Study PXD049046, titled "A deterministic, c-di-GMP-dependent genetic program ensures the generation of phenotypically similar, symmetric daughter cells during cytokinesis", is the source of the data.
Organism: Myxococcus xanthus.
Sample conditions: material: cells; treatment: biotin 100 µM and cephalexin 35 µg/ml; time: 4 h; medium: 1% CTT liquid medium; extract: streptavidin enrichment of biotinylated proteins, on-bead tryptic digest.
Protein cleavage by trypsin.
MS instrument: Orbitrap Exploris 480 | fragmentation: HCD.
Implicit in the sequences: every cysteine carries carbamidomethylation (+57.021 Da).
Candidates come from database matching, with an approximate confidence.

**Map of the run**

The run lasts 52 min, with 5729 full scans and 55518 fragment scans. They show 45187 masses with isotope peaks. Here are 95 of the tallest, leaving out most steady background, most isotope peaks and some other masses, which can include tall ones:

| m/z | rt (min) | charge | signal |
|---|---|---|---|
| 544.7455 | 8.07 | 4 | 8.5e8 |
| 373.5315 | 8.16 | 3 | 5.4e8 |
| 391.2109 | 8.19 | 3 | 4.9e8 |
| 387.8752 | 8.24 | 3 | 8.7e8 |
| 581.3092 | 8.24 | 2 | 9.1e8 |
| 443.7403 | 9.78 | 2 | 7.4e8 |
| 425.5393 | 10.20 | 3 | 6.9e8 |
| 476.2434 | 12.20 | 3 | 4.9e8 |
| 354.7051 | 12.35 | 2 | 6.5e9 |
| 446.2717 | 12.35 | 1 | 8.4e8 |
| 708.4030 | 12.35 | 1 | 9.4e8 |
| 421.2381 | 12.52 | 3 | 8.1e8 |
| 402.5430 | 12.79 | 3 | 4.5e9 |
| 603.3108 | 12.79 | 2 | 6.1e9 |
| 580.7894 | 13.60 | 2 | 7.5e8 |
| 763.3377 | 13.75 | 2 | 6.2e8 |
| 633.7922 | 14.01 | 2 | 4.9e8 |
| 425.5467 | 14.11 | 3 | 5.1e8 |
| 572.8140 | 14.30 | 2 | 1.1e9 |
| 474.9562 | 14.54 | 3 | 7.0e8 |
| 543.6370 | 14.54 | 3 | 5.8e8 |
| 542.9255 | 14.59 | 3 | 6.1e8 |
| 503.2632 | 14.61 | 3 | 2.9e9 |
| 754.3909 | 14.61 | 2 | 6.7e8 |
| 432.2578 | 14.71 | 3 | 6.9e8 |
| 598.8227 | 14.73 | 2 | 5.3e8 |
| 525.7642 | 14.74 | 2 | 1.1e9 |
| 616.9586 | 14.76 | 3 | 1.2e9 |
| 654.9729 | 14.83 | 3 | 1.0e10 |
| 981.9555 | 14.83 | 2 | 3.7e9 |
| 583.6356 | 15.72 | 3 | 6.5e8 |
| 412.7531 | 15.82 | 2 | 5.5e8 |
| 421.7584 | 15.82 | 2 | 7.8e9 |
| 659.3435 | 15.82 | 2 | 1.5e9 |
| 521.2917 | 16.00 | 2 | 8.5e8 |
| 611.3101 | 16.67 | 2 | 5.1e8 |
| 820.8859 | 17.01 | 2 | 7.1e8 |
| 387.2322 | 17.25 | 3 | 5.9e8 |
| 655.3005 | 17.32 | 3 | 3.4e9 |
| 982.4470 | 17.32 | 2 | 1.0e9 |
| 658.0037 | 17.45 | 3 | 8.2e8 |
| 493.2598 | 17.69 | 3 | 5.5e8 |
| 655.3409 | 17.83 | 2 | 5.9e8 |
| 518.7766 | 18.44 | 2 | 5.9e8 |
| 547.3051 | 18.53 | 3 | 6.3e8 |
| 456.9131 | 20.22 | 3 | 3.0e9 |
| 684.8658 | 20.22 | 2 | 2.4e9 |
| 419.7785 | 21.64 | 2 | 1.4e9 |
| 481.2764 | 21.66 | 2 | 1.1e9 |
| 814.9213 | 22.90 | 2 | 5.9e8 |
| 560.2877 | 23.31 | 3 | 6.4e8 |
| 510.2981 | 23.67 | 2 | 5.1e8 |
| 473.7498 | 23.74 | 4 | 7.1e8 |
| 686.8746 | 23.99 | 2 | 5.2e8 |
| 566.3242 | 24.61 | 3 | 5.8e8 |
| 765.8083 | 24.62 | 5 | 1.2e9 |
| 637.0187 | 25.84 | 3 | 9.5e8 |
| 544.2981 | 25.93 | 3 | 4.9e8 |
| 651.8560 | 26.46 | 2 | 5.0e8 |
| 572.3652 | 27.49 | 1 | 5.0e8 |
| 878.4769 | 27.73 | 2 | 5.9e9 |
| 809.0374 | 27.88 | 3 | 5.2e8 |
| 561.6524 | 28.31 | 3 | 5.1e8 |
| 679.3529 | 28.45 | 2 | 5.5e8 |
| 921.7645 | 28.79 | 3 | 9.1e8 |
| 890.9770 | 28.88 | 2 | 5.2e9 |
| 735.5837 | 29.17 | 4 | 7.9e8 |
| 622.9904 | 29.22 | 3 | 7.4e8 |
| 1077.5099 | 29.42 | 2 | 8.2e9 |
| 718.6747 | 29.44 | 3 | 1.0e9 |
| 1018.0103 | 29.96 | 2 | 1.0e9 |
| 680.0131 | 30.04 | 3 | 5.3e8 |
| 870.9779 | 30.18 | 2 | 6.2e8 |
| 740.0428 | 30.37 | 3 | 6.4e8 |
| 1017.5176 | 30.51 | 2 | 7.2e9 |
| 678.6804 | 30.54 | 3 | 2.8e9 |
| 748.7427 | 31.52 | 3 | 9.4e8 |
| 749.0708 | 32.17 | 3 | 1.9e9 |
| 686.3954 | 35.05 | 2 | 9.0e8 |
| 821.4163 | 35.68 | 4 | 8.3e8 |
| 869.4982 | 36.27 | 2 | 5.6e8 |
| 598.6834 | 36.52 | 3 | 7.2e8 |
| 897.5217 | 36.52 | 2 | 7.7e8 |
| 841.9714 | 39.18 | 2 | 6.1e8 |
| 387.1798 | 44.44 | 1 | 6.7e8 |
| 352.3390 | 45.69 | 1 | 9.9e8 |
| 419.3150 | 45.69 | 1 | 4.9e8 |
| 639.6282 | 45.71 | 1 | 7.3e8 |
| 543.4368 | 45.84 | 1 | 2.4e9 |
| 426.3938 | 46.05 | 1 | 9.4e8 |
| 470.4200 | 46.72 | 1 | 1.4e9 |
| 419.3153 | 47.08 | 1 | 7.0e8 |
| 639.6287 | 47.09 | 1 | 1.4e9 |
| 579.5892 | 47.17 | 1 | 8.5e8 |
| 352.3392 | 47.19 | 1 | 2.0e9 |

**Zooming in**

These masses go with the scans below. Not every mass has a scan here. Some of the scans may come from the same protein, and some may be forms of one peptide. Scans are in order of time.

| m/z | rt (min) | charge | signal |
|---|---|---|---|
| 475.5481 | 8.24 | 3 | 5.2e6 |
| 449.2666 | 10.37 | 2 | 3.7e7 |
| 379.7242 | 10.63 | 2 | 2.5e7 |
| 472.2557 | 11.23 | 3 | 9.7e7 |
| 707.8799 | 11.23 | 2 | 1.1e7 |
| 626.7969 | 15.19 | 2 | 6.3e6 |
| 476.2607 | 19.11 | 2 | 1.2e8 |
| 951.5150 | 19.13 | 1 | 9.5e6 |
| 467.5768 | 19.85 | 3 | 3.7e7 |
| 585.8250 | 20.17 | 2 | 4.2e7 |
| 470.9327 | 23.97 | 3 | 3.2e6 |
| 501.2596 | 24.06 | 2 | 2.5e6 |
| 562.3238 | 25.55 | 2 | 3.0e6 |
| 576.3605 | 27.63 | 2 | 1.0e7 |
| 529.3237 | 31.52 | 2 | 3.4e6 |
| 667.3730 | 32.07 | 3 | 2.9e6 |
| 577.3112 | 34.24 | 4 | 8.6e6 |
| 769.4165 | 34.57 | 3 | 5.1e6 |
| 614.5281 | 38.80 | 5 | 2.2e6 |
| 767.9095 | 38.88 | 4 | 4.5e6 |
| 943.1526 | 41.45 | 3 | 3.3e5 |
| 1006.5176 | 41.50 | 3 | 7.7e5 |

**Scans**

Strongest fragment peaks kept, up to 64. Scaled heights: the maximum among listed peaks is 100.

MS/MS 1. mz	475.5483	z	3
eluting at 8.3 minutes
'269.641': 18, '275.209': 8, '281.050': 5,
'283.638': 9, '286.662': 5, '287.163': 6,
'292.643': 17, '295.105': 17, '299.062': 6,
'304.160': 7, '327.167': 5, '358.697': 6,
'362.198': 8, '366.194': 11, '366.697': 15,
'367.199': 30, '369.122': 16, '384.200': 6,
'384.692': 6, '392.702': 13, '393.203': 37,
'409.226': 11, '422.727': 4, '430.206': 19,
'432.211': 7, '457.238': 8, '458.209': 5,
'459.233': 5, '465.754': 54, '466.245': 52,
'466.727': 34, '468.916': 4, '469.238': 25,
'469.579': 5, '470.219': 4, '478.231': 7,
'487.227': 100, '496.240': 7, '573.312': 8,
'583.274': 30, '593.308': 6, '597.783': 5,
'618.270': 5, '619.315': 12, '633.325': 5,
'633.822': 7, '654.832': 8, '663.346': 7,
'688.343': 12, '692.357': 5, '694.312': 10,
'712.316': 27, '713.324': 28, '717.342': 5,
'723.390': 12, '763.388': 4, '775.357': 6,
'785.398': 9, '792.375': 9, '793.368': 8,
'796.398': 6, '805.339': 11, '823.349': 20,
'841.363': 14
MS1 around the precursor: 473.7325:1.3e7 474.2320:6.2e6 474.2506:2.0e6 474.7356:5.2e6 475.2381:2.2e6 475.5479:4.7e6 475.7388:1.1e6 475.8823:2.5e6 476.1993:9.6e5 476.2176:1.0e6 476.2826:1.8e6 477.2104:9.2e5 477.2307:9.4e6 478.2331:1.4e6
Matched peaks: 283.638: b6-H2O^2, 292.643: b6^2, 367.199: y3, 430.206: b4, 459.233: a5, 478.231: y4-H2O, 487.227: b5, 496.240: y4, 583.274: y5, 694.312: y6-H2O, 712.316: y6, 713.324: b7, 823.349: y7-H2O, 841.363: y7
Putative IDs:
1. GRTDGPEESEYGK, probability 99%

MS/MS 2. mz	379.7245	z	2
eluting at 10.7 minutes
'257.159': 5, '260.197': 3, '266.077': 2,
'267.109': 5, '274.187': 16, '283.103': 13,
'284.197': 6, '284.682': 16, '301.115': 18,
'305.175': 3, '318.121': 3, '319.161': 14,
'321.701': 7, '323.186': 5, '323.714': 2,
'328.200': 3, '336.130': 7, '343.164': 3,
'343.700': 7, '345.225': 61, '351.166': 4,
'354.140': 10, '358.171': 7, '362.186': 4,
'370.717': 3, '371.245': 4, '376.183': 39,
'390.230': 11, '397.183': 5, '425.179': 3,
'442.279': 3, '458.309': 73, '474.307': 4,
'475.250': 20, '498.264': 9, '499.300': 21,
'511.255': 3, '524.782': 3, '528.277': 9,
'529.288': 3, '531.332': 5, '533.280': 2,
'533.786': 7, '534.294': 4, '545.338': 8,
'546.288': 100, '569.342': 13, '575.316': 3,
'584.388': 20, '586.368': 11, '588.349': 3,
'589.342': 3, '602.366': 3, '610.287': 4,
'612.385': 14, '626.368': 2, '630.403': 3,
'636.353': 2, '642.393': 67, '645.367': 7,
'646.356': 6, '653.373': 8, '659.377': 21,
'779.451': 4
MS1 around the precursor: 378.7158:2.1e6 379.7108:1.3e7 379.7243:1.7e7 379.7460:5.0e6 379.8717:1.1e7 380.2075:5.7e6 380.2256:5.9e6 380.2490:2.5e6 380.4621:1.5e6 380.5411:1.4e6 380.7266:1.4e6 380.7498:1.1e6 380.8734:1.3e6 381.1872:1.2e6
Matched peaks: 284.197: b3, 319.161: y3, 343.164: int. AVGN(+0.98), 358.171: y4-H2O, 370.717: precursor-H2O^2, 376.183: y4, 475.250: y5, 546.288: y6, 659.377: y7
Putative IDs:
1. VIAVGN(+0.98)GK, probability 95%

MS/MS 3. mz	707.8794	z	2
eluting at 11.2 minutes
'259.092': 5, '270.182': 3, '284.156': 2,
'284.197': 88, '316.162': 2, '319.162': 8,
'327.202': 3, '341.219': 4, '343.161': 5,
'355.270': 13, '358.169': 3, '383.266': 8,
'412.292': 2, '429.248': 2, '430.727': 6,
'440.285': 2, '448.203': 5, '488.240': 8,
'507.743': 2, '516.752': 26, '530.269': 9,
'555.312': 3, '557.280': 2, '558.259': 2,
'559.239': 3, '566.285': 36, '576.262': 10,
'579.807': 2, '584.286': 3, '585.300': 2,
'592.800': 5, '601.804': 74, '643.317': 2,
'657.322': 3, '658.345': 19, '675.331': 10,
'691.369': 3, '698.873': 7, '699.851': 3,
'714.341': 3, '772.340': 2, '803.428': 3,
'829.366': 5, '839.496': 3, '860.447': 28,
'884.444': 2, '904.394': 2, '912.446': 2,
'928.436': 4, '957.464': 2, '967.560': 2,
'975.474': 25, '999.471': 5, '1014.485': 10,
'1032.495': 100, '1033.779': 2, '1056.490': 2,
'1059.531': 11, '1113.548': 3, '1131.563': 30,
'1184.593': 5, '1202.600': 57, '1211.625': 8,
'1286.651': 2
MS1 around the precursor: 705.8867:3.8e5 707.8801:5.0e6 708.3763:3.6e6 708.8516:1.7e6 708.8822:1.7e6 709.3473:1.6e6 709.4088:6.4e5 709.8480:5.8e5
Compared with scan 2, the neutral mass is about 656.31 Da heavier. The peaks in common include scan 2's b3. Moved by the same mass: that scan's y3 to 975.474 (y9 here), y4 to 1032.495 (y10 here), y5 to 1131.563 (y11 here), y6 to 1202.600 (y12 here).
Matched peaks: 284.197: b3, 319.162: y3, 341.219: int. IAVG, 343.161: int. AVGN(+0.98), 355.270: a4, 358.169: int. GN(+0.98)GK, 383.266: b4, 412.292: a5, 430.727: y8^2, 440.285: b5, 448.203: y4, 488.240: y9^2, 507.743: y10-H2O^2, 516.752: y10^2, 555.312: b6, 557.280: y11-H2O^2, 559.239: y5-NH3, 566.285: y11^2, 576.262: y5, 592.800: y12-H2O^2, 601.804: y12^2, 657.322: y6-H2O, 658.345: y13^2, 675.331: y6, 698.873: precursor-H2O^2, 803.428: y7, 839.496: b9, 860.447: y8, 957.464: y9-H2O, 967.560: b10, 975.474: y9, 1014.485: y10-H2O, 1032.495: y10, 1113.548: y11-H2O, 1131.563: y11, 1184.593: y12-H2O, 1202.600: y12, 1211.625: b12
Putative IDs:
1. VIAVGN(+0.98)GKVQEDGK, probability 99%

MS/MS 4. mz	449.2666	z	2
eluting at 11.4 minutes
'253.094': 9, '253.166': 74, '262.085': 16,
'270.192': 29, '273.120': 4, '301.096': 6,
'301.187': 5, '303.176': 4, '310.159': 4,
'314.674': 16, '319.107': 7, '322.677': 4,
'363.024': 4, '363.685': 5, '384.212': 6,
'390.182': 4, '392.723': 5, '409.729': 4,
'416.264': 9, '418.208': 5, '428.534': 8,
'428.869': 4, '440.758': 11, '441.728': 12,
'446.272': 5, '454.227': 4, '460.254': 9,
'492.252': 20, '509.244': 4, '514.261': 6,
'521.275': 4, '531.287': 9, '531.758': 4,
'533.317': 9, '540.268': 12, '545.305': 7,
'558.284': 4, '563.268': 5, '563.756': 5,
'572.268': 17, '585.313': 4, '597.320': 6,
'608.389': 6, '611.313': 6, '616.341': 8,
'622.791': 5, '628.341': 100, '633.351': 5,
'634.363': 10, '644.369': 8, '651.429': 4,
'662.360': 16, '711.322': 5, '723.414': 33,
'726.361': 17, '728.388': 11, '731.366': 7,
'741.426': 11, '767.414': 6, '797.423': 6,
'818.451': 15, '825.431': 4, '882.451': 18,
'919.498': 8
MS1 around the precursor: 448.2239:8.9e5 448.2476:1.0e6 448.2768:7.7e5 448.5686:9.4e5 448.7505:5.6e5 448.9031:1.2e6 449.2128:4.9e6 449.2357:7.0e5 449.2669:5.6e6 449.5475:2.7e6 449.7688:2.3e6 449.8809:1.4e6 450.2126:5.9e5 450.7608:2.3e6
Matched peaks: 253.166: b2-NH3, 270.192: b2, 273.120: y2-NH3, 314.674: y5^2, 384.212: y6-NH3^2, 392.723: y6^2, 418.208: y3, 440.758: precursor-NH3^2, 454.227: int. PLQD, 514.261: y4-NH3, 531.287: y4, 608.389: b5, 611.313: y5-NH3, 628.341: y5, 723.414: b6, 767.414: y6-NH3
Putative IDs:
1. IRPLQDR, probability 99%
Probably mixed in: TTCTGVEM(+15.99)FRK, charge 3, m/z 449.21; its peaks: 597.320: y4, 726.361: y5, 825.431: y6, 882.451: y7

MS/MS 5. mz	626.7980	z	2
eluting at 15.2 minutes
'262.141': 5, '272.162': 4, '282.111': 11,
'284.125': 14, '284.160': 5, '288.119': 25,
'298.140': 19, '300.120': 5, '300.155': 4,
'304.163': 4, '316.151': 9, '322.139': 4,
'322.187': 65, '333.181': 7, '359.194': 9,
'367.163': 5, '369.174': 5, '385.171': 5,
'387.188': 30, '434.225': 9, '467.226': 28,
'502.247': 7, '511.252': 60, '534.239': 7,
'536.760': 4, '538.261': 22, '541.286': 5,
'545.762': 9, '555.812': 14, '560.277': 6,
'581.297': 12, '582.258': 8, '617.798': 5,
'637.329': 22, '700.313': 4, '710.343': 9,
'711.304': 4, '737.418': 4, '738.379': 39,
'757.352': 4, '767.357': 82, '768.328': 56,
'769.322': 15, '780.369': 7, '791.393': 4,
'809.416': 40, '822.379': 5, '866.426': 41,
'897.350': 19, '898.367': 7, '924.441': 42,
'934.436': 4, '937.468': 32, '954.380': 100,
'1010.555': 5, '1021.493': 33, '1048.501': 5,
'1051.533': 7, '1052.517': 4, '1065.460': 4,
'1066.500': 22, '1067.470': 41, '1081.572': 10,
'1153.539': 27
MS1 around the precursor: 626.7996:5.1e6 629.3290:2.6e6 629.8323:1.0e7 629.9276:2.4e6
Matched peaks: 272.162: int. ATV, 282.111: int. SPD-H2O, 284.125: int. PDA, 288.119: int. DAT, 300.120: int. SPD, 322.187: y2, 385.171: int. PDAT, 502.247: y9-H2O^2, 511.252: y9^2, 538.261: y4, 545.762: y10-H2O^2, 637.329: y5, 738.379: y6, 809.416: y7, 924.441: y8, 1021.493: y9
Putative IDs:
1. SGSPDATVTDFR, probability 90%
Probably mixed in: VSEAVGEFTADK, charge 2, m/z 626.81; its peaks: 262.141: y2, 316.151: b3, 387.188: b4, 434.225: y4, 767.357: y7, 866.426: y8, 937.468: y9, 1066.500: y10, 1153.539: y11

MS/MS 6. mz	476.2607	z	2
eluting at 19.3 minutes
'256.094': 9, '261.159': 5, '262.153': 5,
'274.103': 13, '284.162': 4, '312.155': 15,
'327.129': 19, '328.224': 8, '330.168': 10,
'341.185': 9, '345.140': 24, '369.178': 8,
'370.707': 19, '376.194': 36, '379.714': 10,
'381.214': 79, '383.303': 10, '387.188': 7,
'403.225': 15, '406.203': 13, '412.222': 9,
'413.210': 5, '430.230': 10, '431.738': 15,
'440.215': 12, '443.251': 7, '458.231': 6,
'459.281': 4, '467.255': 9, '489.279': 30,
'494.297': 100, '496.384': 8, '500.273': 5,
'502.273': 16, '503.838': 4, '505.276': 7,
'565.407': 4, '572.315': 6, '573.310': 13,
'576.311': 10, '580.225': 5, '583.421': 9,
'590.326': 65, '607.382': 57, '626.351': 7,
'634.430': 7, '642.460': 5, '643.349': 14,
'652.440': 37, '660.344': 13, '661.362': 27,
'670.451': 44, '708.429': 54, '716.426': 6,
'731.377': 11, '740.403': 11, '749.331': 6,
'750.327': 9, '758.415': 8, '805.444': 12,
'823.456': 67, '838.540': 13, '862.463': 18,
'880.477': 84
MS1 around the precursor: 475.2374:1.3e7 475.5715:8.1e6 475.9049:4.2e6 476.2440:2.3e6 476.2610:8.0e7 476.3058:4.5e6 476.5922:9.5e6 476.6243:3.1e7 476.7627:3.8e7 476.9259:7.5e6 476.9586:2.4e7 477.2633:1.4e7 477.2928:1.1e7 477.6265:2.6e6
Matched peaks: 256.094: int. GDT-H2O, 261.159: int. LF, 274.103: int. GDT, 312.155: int. DTI-H2O, 327.129: b4-H2O, 328.224: int. TIL, 330.168: int. DTI, 345.140: b4, 381.214: y3, 387.188: int. GDTI, 403.225: y7-H2O^2, 431.738: y8-H2O^2, 440.215: b5-H2O, 443.251: int. DTIL, 467.255: precursor-H2O^2, 494.297: y4, 607.382: y5, 708.429: y6, 805.444: y7-H2O, 823.456: y7, 862.463: y8-H2O, 880.477: y8
Putative IDs:
1. AGDTILFSK, probability 99%
Probably mixed in: HYYDIGVAVSGSR, charge 3, m/z 475.24; its peaks: 262.153: y2, 406.203: y4, 505.276: y5, 576.311: y6, 749.331: b6

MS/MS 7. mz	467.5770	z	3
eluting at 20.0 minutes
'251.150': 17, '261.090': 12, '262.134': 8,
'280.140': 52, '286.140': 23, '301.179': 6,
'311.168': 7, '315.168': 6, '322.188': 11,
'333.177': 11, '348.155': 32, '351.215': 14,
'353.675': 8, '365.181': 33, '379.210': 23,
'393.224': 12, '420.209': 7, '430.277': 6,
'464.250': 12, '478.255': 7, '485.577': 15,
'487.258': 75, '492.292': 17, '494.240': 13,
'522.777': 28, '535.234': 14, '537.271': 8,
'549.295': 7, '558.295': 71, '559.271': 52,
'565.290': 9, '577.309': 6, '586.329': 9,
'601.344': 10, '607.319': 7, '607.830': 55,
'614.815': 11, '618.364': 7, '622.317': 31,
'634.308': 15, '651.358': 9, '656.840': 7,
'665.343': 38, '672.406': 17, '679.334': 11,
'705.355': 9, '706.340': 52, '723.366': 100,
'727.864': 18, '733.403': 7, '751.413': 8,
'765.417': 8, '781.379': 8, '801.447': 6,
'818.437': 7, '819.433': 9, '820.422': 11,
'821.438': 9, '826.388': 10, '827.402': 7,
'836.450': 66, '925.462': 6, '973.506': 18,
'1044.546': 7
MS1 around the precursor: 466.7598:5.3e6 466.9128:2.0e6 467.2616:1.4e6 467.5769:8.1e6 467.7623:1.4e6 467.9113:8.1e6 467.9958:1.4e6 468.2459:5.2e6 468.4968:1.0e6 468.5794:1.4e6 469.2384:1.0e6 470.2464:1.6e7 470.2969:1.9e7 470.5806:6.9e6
Matched peaks: none
Putative IDs: none found
Some peaks fit a peptide that may have been co-isolated: YKGGVLFVDSADK, charge 3, m/z 466.91; its peaks: 333.177: y3, 420.209: y4, 535.234: y5, 618.364: b6, 634.308: y6

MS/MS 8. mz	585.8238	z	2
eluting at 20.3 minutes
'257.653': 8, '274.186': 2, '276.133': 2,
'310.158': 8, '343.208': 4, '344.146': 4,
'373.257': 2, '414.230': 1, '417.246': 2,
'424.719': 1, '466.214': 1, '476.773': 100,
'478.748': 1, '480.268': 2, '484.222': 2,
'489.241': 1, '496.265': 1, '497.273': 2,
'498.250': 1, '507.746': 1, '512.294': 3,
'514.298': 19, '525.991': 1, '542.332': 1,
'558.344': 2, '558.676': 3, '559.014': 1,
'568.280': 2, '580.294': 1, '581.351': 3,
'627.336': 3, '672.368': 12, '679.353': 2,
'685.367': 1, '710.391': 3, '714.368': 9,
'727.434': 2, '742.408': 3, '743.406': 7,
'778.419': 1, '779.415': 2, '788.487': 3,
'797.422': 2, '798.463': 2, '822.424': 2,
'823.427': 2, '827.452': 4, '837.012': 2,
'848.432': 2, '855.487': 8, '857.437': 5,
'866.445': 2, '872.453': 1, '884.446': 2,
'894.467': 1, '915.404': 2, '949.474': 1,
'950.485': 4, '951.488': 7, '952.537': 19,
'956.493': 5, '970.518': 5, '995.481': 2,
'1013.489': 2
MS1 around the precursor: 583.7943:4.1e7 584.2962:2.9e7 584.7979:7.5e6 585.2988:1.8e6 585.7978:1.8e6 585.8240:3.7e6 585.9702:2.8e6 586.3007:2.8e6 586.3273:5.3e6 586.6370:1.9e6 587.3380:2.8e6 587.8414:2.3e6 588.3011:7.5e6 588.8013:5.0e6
Matched peaks: 542.332: y5, 742.408: b7, 857.437: y8, 970.518: y9
Putative IDs:
1. SIIDAELNAPK, probability 90%

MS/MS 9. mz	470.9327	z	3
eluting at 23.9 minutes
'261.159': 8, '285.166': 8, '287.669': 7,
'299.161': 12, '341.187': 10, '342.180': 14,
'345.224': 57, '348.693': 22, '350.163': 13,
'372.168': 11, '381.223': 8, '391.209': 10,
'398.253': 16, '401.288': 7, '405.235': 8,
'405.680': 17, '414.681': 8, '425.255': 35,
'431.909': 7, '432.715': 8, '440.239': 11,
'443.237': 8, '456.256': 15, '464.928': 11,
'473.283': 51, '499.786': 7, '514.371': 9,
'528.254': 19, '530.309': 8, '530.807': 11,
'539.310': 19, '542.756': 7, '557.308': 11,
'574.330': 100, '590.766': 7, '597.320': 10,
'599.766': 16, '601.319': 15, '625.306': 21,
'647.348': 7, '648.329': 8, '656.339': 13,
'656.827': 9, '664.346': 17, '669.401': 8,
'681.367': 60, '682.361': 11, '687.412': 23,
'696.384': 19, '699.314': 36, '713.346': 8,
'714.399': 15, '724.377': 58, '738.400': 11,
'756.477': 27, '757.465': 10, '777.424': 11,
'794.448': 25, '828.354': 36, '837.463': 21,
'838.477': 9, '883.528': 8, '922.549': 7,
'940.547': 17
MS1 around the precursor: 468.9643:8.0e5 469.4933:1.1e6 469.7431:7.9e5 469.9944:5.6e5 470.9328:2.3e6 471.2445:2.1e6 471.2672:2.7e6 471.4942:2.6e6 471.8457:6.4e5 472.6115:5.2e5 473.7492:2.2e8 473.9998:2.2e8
Matched peaks: 287.669: y5^2, 345.224: y3, 372.168: int. SFH, 391.209: int. HGPV, 456.256: y4-NH3, 464.928: precursor-H2O^3, 473.283: y4, 528.254: b5, 530.309: y10-H2O^2, 539.310: y10^2, 557.308: y5-NH3, 574.330: y5, 625.306: b6, 647.348: y12-H2O^2, 669.401: y6-H2O, 687.412: y6, 696.384: a7, 724.377: b7, 837.463: b8, 883.528: y8, 922.549: y9-H2O, 940.547: y9
Putative IDs:
1. VSFHGPVLTQLGR, probability 99%
Probably mixed in: QRIPADLFLEGSDQHR, charge 4, m/z 471.24; its peaks: 285.166: b2, 440.239: y3, 681.367: b6, 699.314: y6, 794.448: b7, 828.354: y7

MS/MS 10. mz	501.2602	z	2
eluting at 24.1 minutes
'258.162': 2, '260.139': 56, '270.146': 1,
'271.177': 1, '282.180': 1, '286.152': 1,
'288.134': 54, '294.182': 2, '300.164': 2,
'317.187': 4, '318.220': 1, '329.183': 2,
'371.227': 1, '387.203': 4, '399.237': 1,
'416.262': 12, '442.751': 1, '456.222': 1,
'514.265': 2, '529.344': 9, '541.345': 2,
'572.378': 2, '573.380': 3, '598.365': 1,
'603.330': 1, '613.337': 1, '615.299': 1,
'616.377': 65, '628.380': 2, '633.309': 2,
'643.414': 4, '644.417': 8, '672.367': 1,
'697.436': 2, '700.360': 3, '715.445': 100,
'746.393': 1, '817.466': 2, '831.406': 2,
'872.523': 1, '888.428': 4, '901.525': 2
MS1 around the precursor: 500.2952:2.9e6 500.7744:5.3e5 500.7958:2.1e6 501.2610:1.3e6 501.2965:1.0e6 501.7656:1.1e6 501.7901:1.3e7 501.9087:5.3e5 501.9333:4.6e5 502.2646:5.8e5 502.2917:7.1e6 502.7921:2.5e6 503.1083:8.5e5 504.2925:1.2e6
Matched peaks: 294.182: y2, 514.265: y4, 613.337: y5, 700.360: y6, 831.406: y7, 888.428: y8
Putative IDs:
1. LGMSVGYKF, probability 90%
Probably mixed in: TWVSIVAAR, charge 2, m/z 501.79; its peaks: 288.134: b2, 387.203: b3, 416.262: y4, 529.344: y5, 616.377: y6, 715.445: y7, 901.525: y8

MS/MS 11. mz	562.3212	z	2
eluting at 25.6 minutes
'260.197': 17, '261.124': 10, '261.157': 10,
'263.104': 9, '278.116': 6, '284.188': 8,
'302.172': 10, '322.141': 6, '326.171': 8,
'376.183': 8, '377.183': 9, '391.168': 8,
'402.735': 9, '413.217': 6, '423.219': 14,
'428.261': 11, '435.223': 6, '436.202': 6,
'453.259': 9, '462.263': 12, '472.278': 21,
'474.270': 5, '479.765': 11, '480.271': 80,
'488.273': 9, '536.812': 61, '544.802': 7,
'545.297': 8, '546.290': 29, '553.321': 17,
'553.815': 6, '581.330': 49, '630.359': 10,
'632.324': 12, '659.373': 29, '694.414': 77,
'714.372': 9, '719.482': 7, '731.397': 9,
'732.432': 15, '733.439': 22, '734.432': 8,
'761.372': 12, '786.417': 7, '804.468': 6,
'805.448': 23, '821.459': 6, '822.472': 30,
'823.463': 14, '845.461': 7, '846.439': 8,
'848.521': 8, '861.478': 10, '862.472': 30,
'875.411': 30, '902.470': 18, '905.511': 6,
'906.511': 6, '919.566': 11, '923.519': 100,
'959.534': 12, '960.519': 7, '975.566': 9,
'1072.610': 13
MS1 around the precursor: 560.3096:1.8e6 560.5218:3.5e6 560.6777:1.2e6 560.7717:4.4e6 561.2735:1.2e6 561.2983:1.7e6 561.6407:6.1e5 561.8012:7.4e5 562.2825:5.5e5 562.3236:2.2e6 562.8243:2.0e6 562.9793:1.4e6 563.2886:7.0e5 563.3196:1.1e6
Matched peaks: 260.197: y2, 302.172: b3, 322.141: int. TGY, 402.735: y7-H2O^2, 435.223: int. LTGY, 453.259: y8-H2O^2, 462.263: y8^2, 553.321: precursor-H2O^2, 581.330: y5, 694.414: y6, 804.468: y7-H2O, 805.448: y7-NH3, 822.472: y7, 846.439: b8-H2O, 905.511: y8-H2O, 906.511: y8-H2O isotope, 923.519: y8
Putative IDs:
1. SLTQLTGYLK, probability 99%

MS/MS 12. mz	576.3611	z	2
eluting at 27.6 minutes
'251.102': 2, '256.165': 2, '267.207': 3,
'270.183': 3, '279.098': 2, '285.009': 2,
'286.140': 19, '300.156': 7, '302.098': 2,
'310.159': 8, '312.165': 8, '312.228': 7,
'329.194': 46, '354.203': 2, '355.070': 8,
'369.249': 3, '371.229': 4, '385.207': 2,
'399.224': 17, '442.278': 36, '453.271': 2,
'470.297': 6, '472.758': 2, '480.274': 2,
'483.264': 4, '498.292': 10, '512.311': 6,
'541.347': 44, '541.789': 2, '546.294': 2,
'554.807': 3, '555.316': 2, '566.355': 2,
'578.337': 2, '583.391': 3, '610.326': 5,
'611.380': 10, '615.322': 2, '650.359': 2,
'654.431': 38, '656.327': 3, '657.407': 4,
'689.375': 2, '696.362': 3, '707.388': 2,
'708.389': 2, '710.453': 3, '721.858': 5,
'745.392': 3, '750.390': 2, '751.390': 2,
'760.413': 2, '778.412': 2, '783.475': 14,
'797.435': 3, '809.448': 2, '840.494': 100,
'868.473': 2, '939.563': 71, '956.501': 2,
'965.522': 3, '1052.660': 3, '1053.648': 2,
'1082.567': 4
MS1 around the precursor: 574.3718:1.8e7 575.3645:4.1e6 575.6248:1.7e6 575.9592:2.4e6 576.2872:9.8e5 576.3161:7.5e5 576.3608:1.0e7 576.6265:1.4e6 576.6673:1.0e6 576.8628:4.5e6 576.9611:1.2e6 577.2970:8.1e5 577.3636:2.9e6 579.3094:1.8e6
Matched peaks: 270.183: int. LVG, 286.140: int. VGE, 300.156: int. GEL, 312.165: y3-NH3, 312.228: b3, 329.194: y3, 369.249: b4, 399.224: int. LVGE, 442.278: y4, 470.297: a5, 498.292: b5, 541.347: y5, 611.380: b6, 654.431: y6, 783.475: y7, 840.494: y8, 939.563: y9
Putative IDs:
1. VLVGELVIPGR, probability 99%

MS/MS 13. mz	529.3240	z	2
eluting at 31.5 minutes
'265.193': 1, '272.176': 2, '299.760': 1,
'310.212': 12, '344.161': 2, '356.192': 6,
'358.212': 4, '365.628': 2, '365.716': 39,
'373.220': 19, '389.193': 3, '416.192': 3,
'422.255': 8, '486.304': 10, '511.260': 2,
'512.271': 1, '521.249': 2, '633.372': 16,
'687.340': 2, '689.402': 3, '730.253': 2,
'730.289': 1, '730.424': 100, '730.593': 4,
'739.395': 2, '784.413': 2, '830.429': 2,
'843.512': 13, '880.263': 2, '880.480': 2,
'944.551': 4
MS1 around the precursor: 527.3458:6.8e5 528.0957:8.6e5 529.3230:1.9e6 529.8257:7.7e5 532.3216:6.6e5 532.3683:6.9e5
Matched peaks: 310.212: b3-H2O, 356.192: y3-NH3, 358.212: int. LPF, 365.716: y6^2, 373.220: y3, 422.255: y7^2, 486.304: y4, 633.372: y5, 730.424: y6, 843.512: y7, 944.551: y8
Putative IDs:
1. LTLPFIPTR, probability 99%

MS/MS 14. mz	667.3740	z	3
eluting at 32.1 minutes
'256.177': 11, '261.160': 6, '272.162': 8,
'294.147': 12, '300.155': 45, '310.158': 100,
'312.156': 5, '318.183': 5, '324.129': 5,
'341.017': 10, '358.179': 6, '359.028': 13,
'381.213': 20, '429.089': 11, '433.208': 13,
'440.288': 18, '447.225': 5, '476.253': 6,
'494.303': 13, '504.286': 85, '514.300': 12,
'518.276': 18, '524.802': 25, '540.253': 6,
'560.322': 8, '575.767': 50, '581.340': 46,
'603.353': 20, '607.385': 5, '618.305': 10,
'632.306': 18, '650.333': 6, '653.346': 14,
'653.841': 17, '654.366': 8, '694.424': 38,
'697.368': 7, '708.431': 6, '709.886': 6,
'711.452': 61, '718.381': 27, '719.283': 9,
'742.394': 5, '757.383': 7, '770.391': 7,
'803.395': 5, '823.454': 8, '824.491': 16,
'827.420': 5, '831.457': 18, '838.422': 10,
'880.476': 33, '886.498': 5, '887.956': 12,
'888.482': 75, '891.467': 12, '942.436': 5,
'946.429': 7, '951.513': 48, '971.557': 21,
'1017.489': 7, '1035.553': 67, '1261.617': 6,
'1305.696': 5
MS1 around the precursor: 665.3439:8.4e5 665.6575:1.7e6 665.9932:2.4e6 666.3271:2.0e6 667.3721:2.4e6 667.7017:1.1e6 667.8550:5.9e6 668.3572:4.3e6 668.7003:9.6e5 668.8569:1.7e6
Matched peaks: 256.177: b2, 381.213: y3, 524.802: b7^2, 560.322: b8^2, 581.340: b5, 607.385: y5, 653.346: y10^2, 694.424: b6, 708.431: y6, 709.886: y11^2, 823.454: y7, 880.476: y8, 951.513: y9, 1305.696: y10
Putative IDs:
1. VRPLDIK(+226.08)AGDTILFSK via the M+1 peak, probability 90%

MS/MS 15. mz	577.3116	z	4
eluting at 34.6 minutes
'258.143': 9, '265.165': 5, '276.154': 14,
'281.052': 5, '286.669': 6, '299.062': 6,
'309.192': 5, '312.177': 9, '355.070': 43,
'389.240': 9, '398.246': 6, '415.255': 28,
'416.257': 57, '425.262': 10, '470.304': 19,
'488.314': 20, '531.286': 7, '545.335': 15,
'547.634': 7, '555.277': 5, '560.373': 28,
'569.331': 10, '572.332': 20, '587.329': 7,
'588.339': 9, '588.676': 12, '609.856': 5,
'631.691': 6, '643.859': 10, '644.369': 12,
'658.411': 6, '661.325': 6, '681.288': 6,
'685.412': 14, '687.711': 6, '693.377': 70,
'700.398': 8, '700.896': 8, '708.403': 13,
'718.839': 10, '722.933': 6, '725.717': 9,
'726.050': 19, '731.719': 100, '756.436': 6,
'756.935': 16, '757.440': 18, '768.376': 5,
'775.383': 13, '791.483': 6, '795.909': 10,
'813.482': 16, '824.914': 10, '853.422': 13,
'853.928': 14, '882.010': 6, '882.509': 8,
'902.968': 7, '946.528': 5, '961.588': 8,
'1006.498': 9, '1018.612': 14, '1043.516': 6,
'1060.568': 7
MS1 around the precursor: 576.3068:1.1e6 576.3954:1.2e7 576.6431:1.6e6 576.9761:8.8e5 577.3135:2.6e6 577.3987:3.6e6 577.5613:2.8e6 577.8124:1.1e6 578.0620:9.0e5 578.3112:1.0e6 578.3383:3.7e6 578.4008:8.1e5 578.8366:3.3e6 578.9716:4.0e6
Matched peaks: 258.143: a3, 276.154: y2, 389.240: y3, 470.304: y4-H2O, 488.314: y4, 545.335: y5, 588.339: y15^3, 588.676: y15^3 isotope, 643.859: y11^2, 658.411: y6, 681.288: b6, 693.377: y18^3, 700.398: y12^2, 700.896: y12^2 isotope, 731.719: y19^3, 756.935: y13^2, 757.440: y13^2 isotope, 775.383: b13^2, 813.482: y14^2, 824.914: b14^2, 882.010: y15^2, 882.509: y15^2 isotope, 946.528: y16^2
Putative IDs:
1. LDGEEHLILREEDVLGVIEK, probability 99%
Probably mixed in: SPEQLLSDTALFLHR, charge 3, m/z 576.31; its peaks: 312.177: y2, 425.262: y3, 555.277: b5, 572.332: y4, 685.412: y5

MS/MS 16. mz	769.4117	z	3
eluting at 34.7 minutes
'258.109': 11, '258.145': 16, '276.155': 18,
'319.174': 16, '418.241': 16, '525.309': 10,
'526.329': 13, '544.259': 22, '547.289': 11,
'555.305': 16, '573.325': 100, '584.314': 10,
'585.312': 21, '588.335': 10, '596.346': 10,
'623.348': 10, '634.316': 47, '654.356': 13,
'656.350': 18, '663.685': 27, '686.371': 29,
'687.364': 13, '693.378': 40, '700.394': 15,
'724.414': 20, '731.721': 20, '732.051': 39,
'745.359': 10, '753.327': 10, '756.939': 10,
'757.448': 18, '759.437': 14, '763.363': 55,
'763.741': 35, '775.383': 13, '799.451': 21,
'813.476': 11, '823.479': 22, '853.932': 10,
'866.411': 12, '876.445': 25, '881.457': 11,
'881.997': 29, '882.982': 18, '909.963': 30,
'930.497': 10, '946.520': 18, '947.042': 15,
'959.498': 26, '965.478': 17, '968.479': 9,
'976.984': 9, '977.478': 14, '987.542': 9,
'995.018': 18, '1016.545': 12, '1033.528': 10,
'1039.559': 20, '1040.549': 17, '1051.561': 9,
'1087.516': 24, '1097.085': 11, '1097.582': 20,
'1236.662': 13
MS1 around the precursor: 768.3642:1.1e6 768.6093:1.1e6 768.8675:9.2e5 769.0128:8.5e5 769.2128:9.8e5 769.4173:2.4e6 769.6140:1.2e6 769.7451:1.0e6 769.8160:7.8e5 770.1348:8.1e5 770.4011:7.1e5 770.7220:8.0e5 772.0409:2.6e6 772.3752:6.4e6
Same neutral mass as scan 15, at another charge and at about the same time. Recurring here: that scan's y2, y12^2, y13^2, y14^2, y15^2, y16^2, y18^3 and y19^3.
Matched peaks: 258.145: a3, 276.155: y2, 693.378: y18^3, 700.394: y12^2, 731.721: y19^3, 732.051: y19^3 isotope, 756.939: y13^2, 763.741: precursor-NH3^3, 775.383: b13^2, 813.476: y14^2, 881.457: b15^2, 881.997: y15^2, 909.963: b16^2, 946.520: y16^2, 959.498: b17^2, 1039.559: y18^2, 1097.085: y19^2, 1097.582: y19^2 isotope
Putative IDs:
1. LDGEEHLILREEDVLGVIEK, probability 99%
Probably mixed in: VAQELAQLTGHPFVTAPNKFEALAANDALVQAHGALK, charge 5, m/z 769.01; its peaks: 596.346: y6, 724.414: y7, 823.479: y8, 1236.662: y12

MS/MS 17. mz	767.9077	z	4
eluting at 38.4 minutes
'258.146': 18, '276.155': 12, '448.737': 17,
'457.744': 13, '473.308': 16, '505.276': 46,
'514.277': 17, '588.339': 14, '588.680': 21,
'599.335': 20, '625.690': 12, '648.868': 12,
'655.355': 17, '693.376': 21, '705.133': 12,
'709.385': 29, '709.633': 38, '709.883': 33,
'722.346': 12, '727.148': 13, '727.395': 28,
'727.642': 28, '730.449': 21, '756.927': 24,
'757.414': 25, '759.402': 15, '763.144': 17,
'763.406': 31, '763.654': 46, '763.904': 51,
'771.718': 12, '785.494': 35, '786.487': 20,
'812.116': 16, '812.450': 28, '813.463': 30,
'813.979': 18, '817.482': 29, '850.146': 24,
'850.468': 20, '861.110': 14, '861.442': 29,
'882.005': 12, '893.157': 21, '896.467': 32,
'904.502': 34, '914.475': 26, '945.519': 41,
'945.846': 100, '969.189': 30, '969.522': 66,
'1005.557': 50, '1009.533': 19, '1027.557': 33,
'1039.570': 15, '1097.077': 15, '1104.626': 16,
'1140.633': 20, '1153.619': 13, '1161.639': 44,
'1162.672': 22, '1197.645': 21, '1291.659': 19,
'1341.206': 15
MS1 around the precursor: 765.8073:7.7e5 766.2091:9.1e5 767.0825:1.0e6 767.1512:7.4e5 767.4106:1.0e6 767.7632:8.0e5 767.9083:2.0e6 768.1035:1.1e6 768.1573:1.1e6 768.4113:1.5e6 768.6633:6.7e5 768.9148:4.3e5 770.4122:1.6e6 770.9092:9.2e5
Compared with scan 15, this peptide measures about 762.38 Da heavier. Shared peaks include that scan's y2, y13^2, y15^2, y15^3 and y18^3.
Matched peaks: 258.146: y2-H2O, 276.155: y2, 588.339: y15^3, 693.376: y18^3, 709.385: y25^4, 709.633: y25^4 isotope, 709.883: y25^4 2nd isotope, 722.346: b13^2, 727.148: y26^4, 727.395: y26^4 isotope, 727.642: y26^4 2nd isotope, 756.927: y13^2, 763.406: b7, 763.654: precursor-NH3^4, 763.904: precursor-NH3^4 isotope, 812.116: y21^3, 812.450: y21^3 isotope, 813.463: y14^2, 861.110: b23^3, 861.442: b23^3 isotope, 882.005: y15^2, 945.519: y25^3, 945.846: y25^3 isotope, 969.189: y26^3, 969.522: y26^3 isotope, 1039.570: y18^2, 1097.077: y19^2, 1153.619: y20^2
Putative IDs:
1. YAGTEIKLDGEEHLILREEDVLGVIEK, probability 90%
Probably mixed in: HGIYALTGTIIGVTSSSAVGVAVK, charge 3, m/z 767.76; its peaks: 473.308: y5, 655.355: b6, 730.449: y8, 817.482: y9, 914.475: b9, 1005.557: y11, 1027.557: b10, 1104.626: y12

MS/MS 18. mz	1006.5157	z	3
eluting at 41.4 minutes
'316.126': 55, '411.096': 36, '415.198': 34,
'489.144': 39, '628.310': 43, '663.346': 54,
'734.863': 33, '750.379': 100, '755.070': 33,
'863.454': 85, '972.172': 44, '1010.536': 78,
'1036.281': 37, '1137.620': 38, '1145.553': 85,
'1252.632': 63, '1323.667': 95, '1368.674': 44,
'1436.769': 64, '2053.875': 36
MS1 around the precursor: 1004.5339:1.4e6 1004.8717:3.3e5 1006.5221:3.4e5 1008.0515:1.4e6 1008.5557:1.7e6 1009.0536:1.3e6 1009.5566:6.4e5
Matched peaks: 316.126: b2, 415.198: b3, 628.310: b5, 663.346: y7, 750.379: y8, 863.454: y9, 1010.536: y10, 1252.632: y12, 1323.667: y13, 1436.769: y14
Putative IDs:
1. EWVNVEAGQN(+0.98)LGAVLLANQFLSGTTSAAR, probability 65%
2. EWVNVEAGQ(+0.98)NLGAVLLANQFLSGTTSAAR, probability 15%
3. EWVNVEAGQNLGAVLLANQFLSGTTSAAR via the M+1 peak, probability 5%
4. EWVN(+0.98)VEAGQNLGAVLLANQFLSGTTSAAR, probability 5%
The 1 Da shift has two readings: isotope or deamidation.

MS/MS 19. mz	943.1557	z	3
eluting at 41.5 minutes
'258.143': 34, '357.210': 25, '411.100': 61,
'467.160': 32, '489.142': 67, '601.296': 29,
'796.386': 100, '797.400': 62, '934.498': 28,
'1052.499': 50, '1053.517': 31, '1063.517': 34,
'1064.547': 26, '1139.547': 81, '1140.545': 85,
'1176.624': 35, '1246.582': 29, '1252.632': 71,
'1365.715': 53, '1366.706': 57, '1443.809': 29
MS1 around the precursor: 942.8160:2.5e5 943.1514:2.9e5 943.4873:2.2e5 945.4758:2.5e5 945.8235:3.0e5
Matched peaks: 258.143: int. LSG, 601.296: b7, 796.386: y6, 1052.499: y9, 1063.517: b11, 1064.547: y19^2, 1139.547: y10, 1140.545: y10 isotope, 1176.624: b12, 1252.632: y11, 1365.715: y12
Putative IDs:
1. QAGVSGTPAFFINGILLSGAQPFEEFK via the M+2 peak, probability 75%
2. QAGVSGTPAFFIN(+0.98)GILLSGAQPFEEFK via the M+1 peak, probability 10%
The 1 Da shift has two readings: isotope or deamidation.

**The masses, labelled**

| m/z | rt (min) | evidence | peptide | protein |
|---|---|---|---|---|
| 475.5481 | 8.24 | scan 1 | GRTDGPEESEYGK | Outer membrane protein beta-barrel domain-containing protein (A0A4Y6CG52) |
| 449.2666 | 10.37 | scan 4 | IRPLQDR | groES |
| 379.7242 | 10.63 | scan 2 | VIAVGN(+0.98)GK | groES |
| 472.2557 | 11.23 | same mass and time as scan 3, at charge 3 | VIAVGN(+0.98)GKVQEDGK | groES |
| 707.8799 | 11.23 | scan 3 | VIAVGN(+0.98)GKVQEDGK | groES |
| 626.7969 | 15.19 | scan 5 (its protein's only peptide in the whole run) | SGSPDATVTDFR | bamA (rests on one peptide) |
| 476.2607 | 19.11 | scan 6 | AGDTILFSK | groES |
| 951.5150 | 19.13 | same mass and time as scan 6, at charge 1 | AGDTILFSK | groES |
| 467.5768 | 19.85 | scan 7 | unlabelled | - |
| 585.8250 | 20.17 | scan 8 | SIIDAELNAPK | Thioredoxin domain-containing protein (A0AAE6G3E4) |
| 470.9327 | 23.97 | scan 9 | VSFHGPVLTQLGR | LD-carboxypeptidase (A0AAE6FXK3) |
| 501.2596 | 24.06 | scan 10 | LGMSVGYKF | Outer membrane protein beta-barrel domain-containing protein (A0A4Y6CG52) |
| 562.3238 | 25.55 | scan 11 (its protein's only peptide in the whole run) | SLTQLTGYLK | N-acetylmuramoyl-L-alanine amidase (A0AAE6KQT6) (rests on one peptide) |
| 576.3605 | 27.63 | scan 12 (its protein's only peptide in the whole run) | VLVGELVIPGR | kapA (rests on one peptide) |
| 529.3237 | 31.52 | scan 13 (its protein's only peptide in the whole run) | LTLPFIPTR | mraY (rests on one peptide) |
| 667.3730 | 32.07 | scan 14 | VRPLDIK(+226.08)AGDTILFSK via the M+1 peak | groES |
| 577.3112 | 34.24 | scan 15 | LDGEEHLILREEDVLGVIEK | groES |
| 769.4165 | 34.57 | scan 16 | LDGEEHLILREEDVLGVIEK | groES |
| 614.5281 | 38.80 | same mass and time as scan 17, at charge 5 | YAGTEIKLDGEEHLILREEDVLGVIEK | groES |
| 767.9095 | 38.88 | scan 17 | YAGTEIKLDGEEHLILREEDVLGVIEK | groES |
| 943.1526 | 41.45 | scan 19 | QAGVSGTPAFFINGILLSGAQPFEEFK via the M+2 peak (uncertain) | Thioredoxin domain-containing protein (A0AAE6G3E4) |
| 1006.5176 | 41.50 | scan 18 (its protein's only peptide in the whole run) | EWVNVEAGQN(+0.98)LGAVLLANQFLSGTTSAAR (uncertain) | bamA (rests on one peptide) |

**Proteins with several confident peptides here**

- Scans 1 and 10: 2 peptides of Outer membrane protein beta-barrel domain-containing protein (HNV28_16170, A0A4Y6CG52). These scans cover residues 28-40 and 180-188 of its 188 residues.
- Scans 2, 3, 4, 6, 14, 15, 16 and 17: 7 peptides of Co-chaperonin GroES (groES, Q1D2S2). These scans cover residues 3-9 and 40-96 of its 96 residues.
- Scans 5 and 18: 2 peptides of Outer membrane protein assembly factor BamA (bamA, A0A7Y4IFQ3). These scans cover residues 583-611 and 716-727 of its 824 residues.
- Scans 8 and 19: 2 peptides of Thioredoxin domain-containing protein (BHS09_24925, A0AAE6G3E4). These scans cover residues 323-360 of its 361 residues.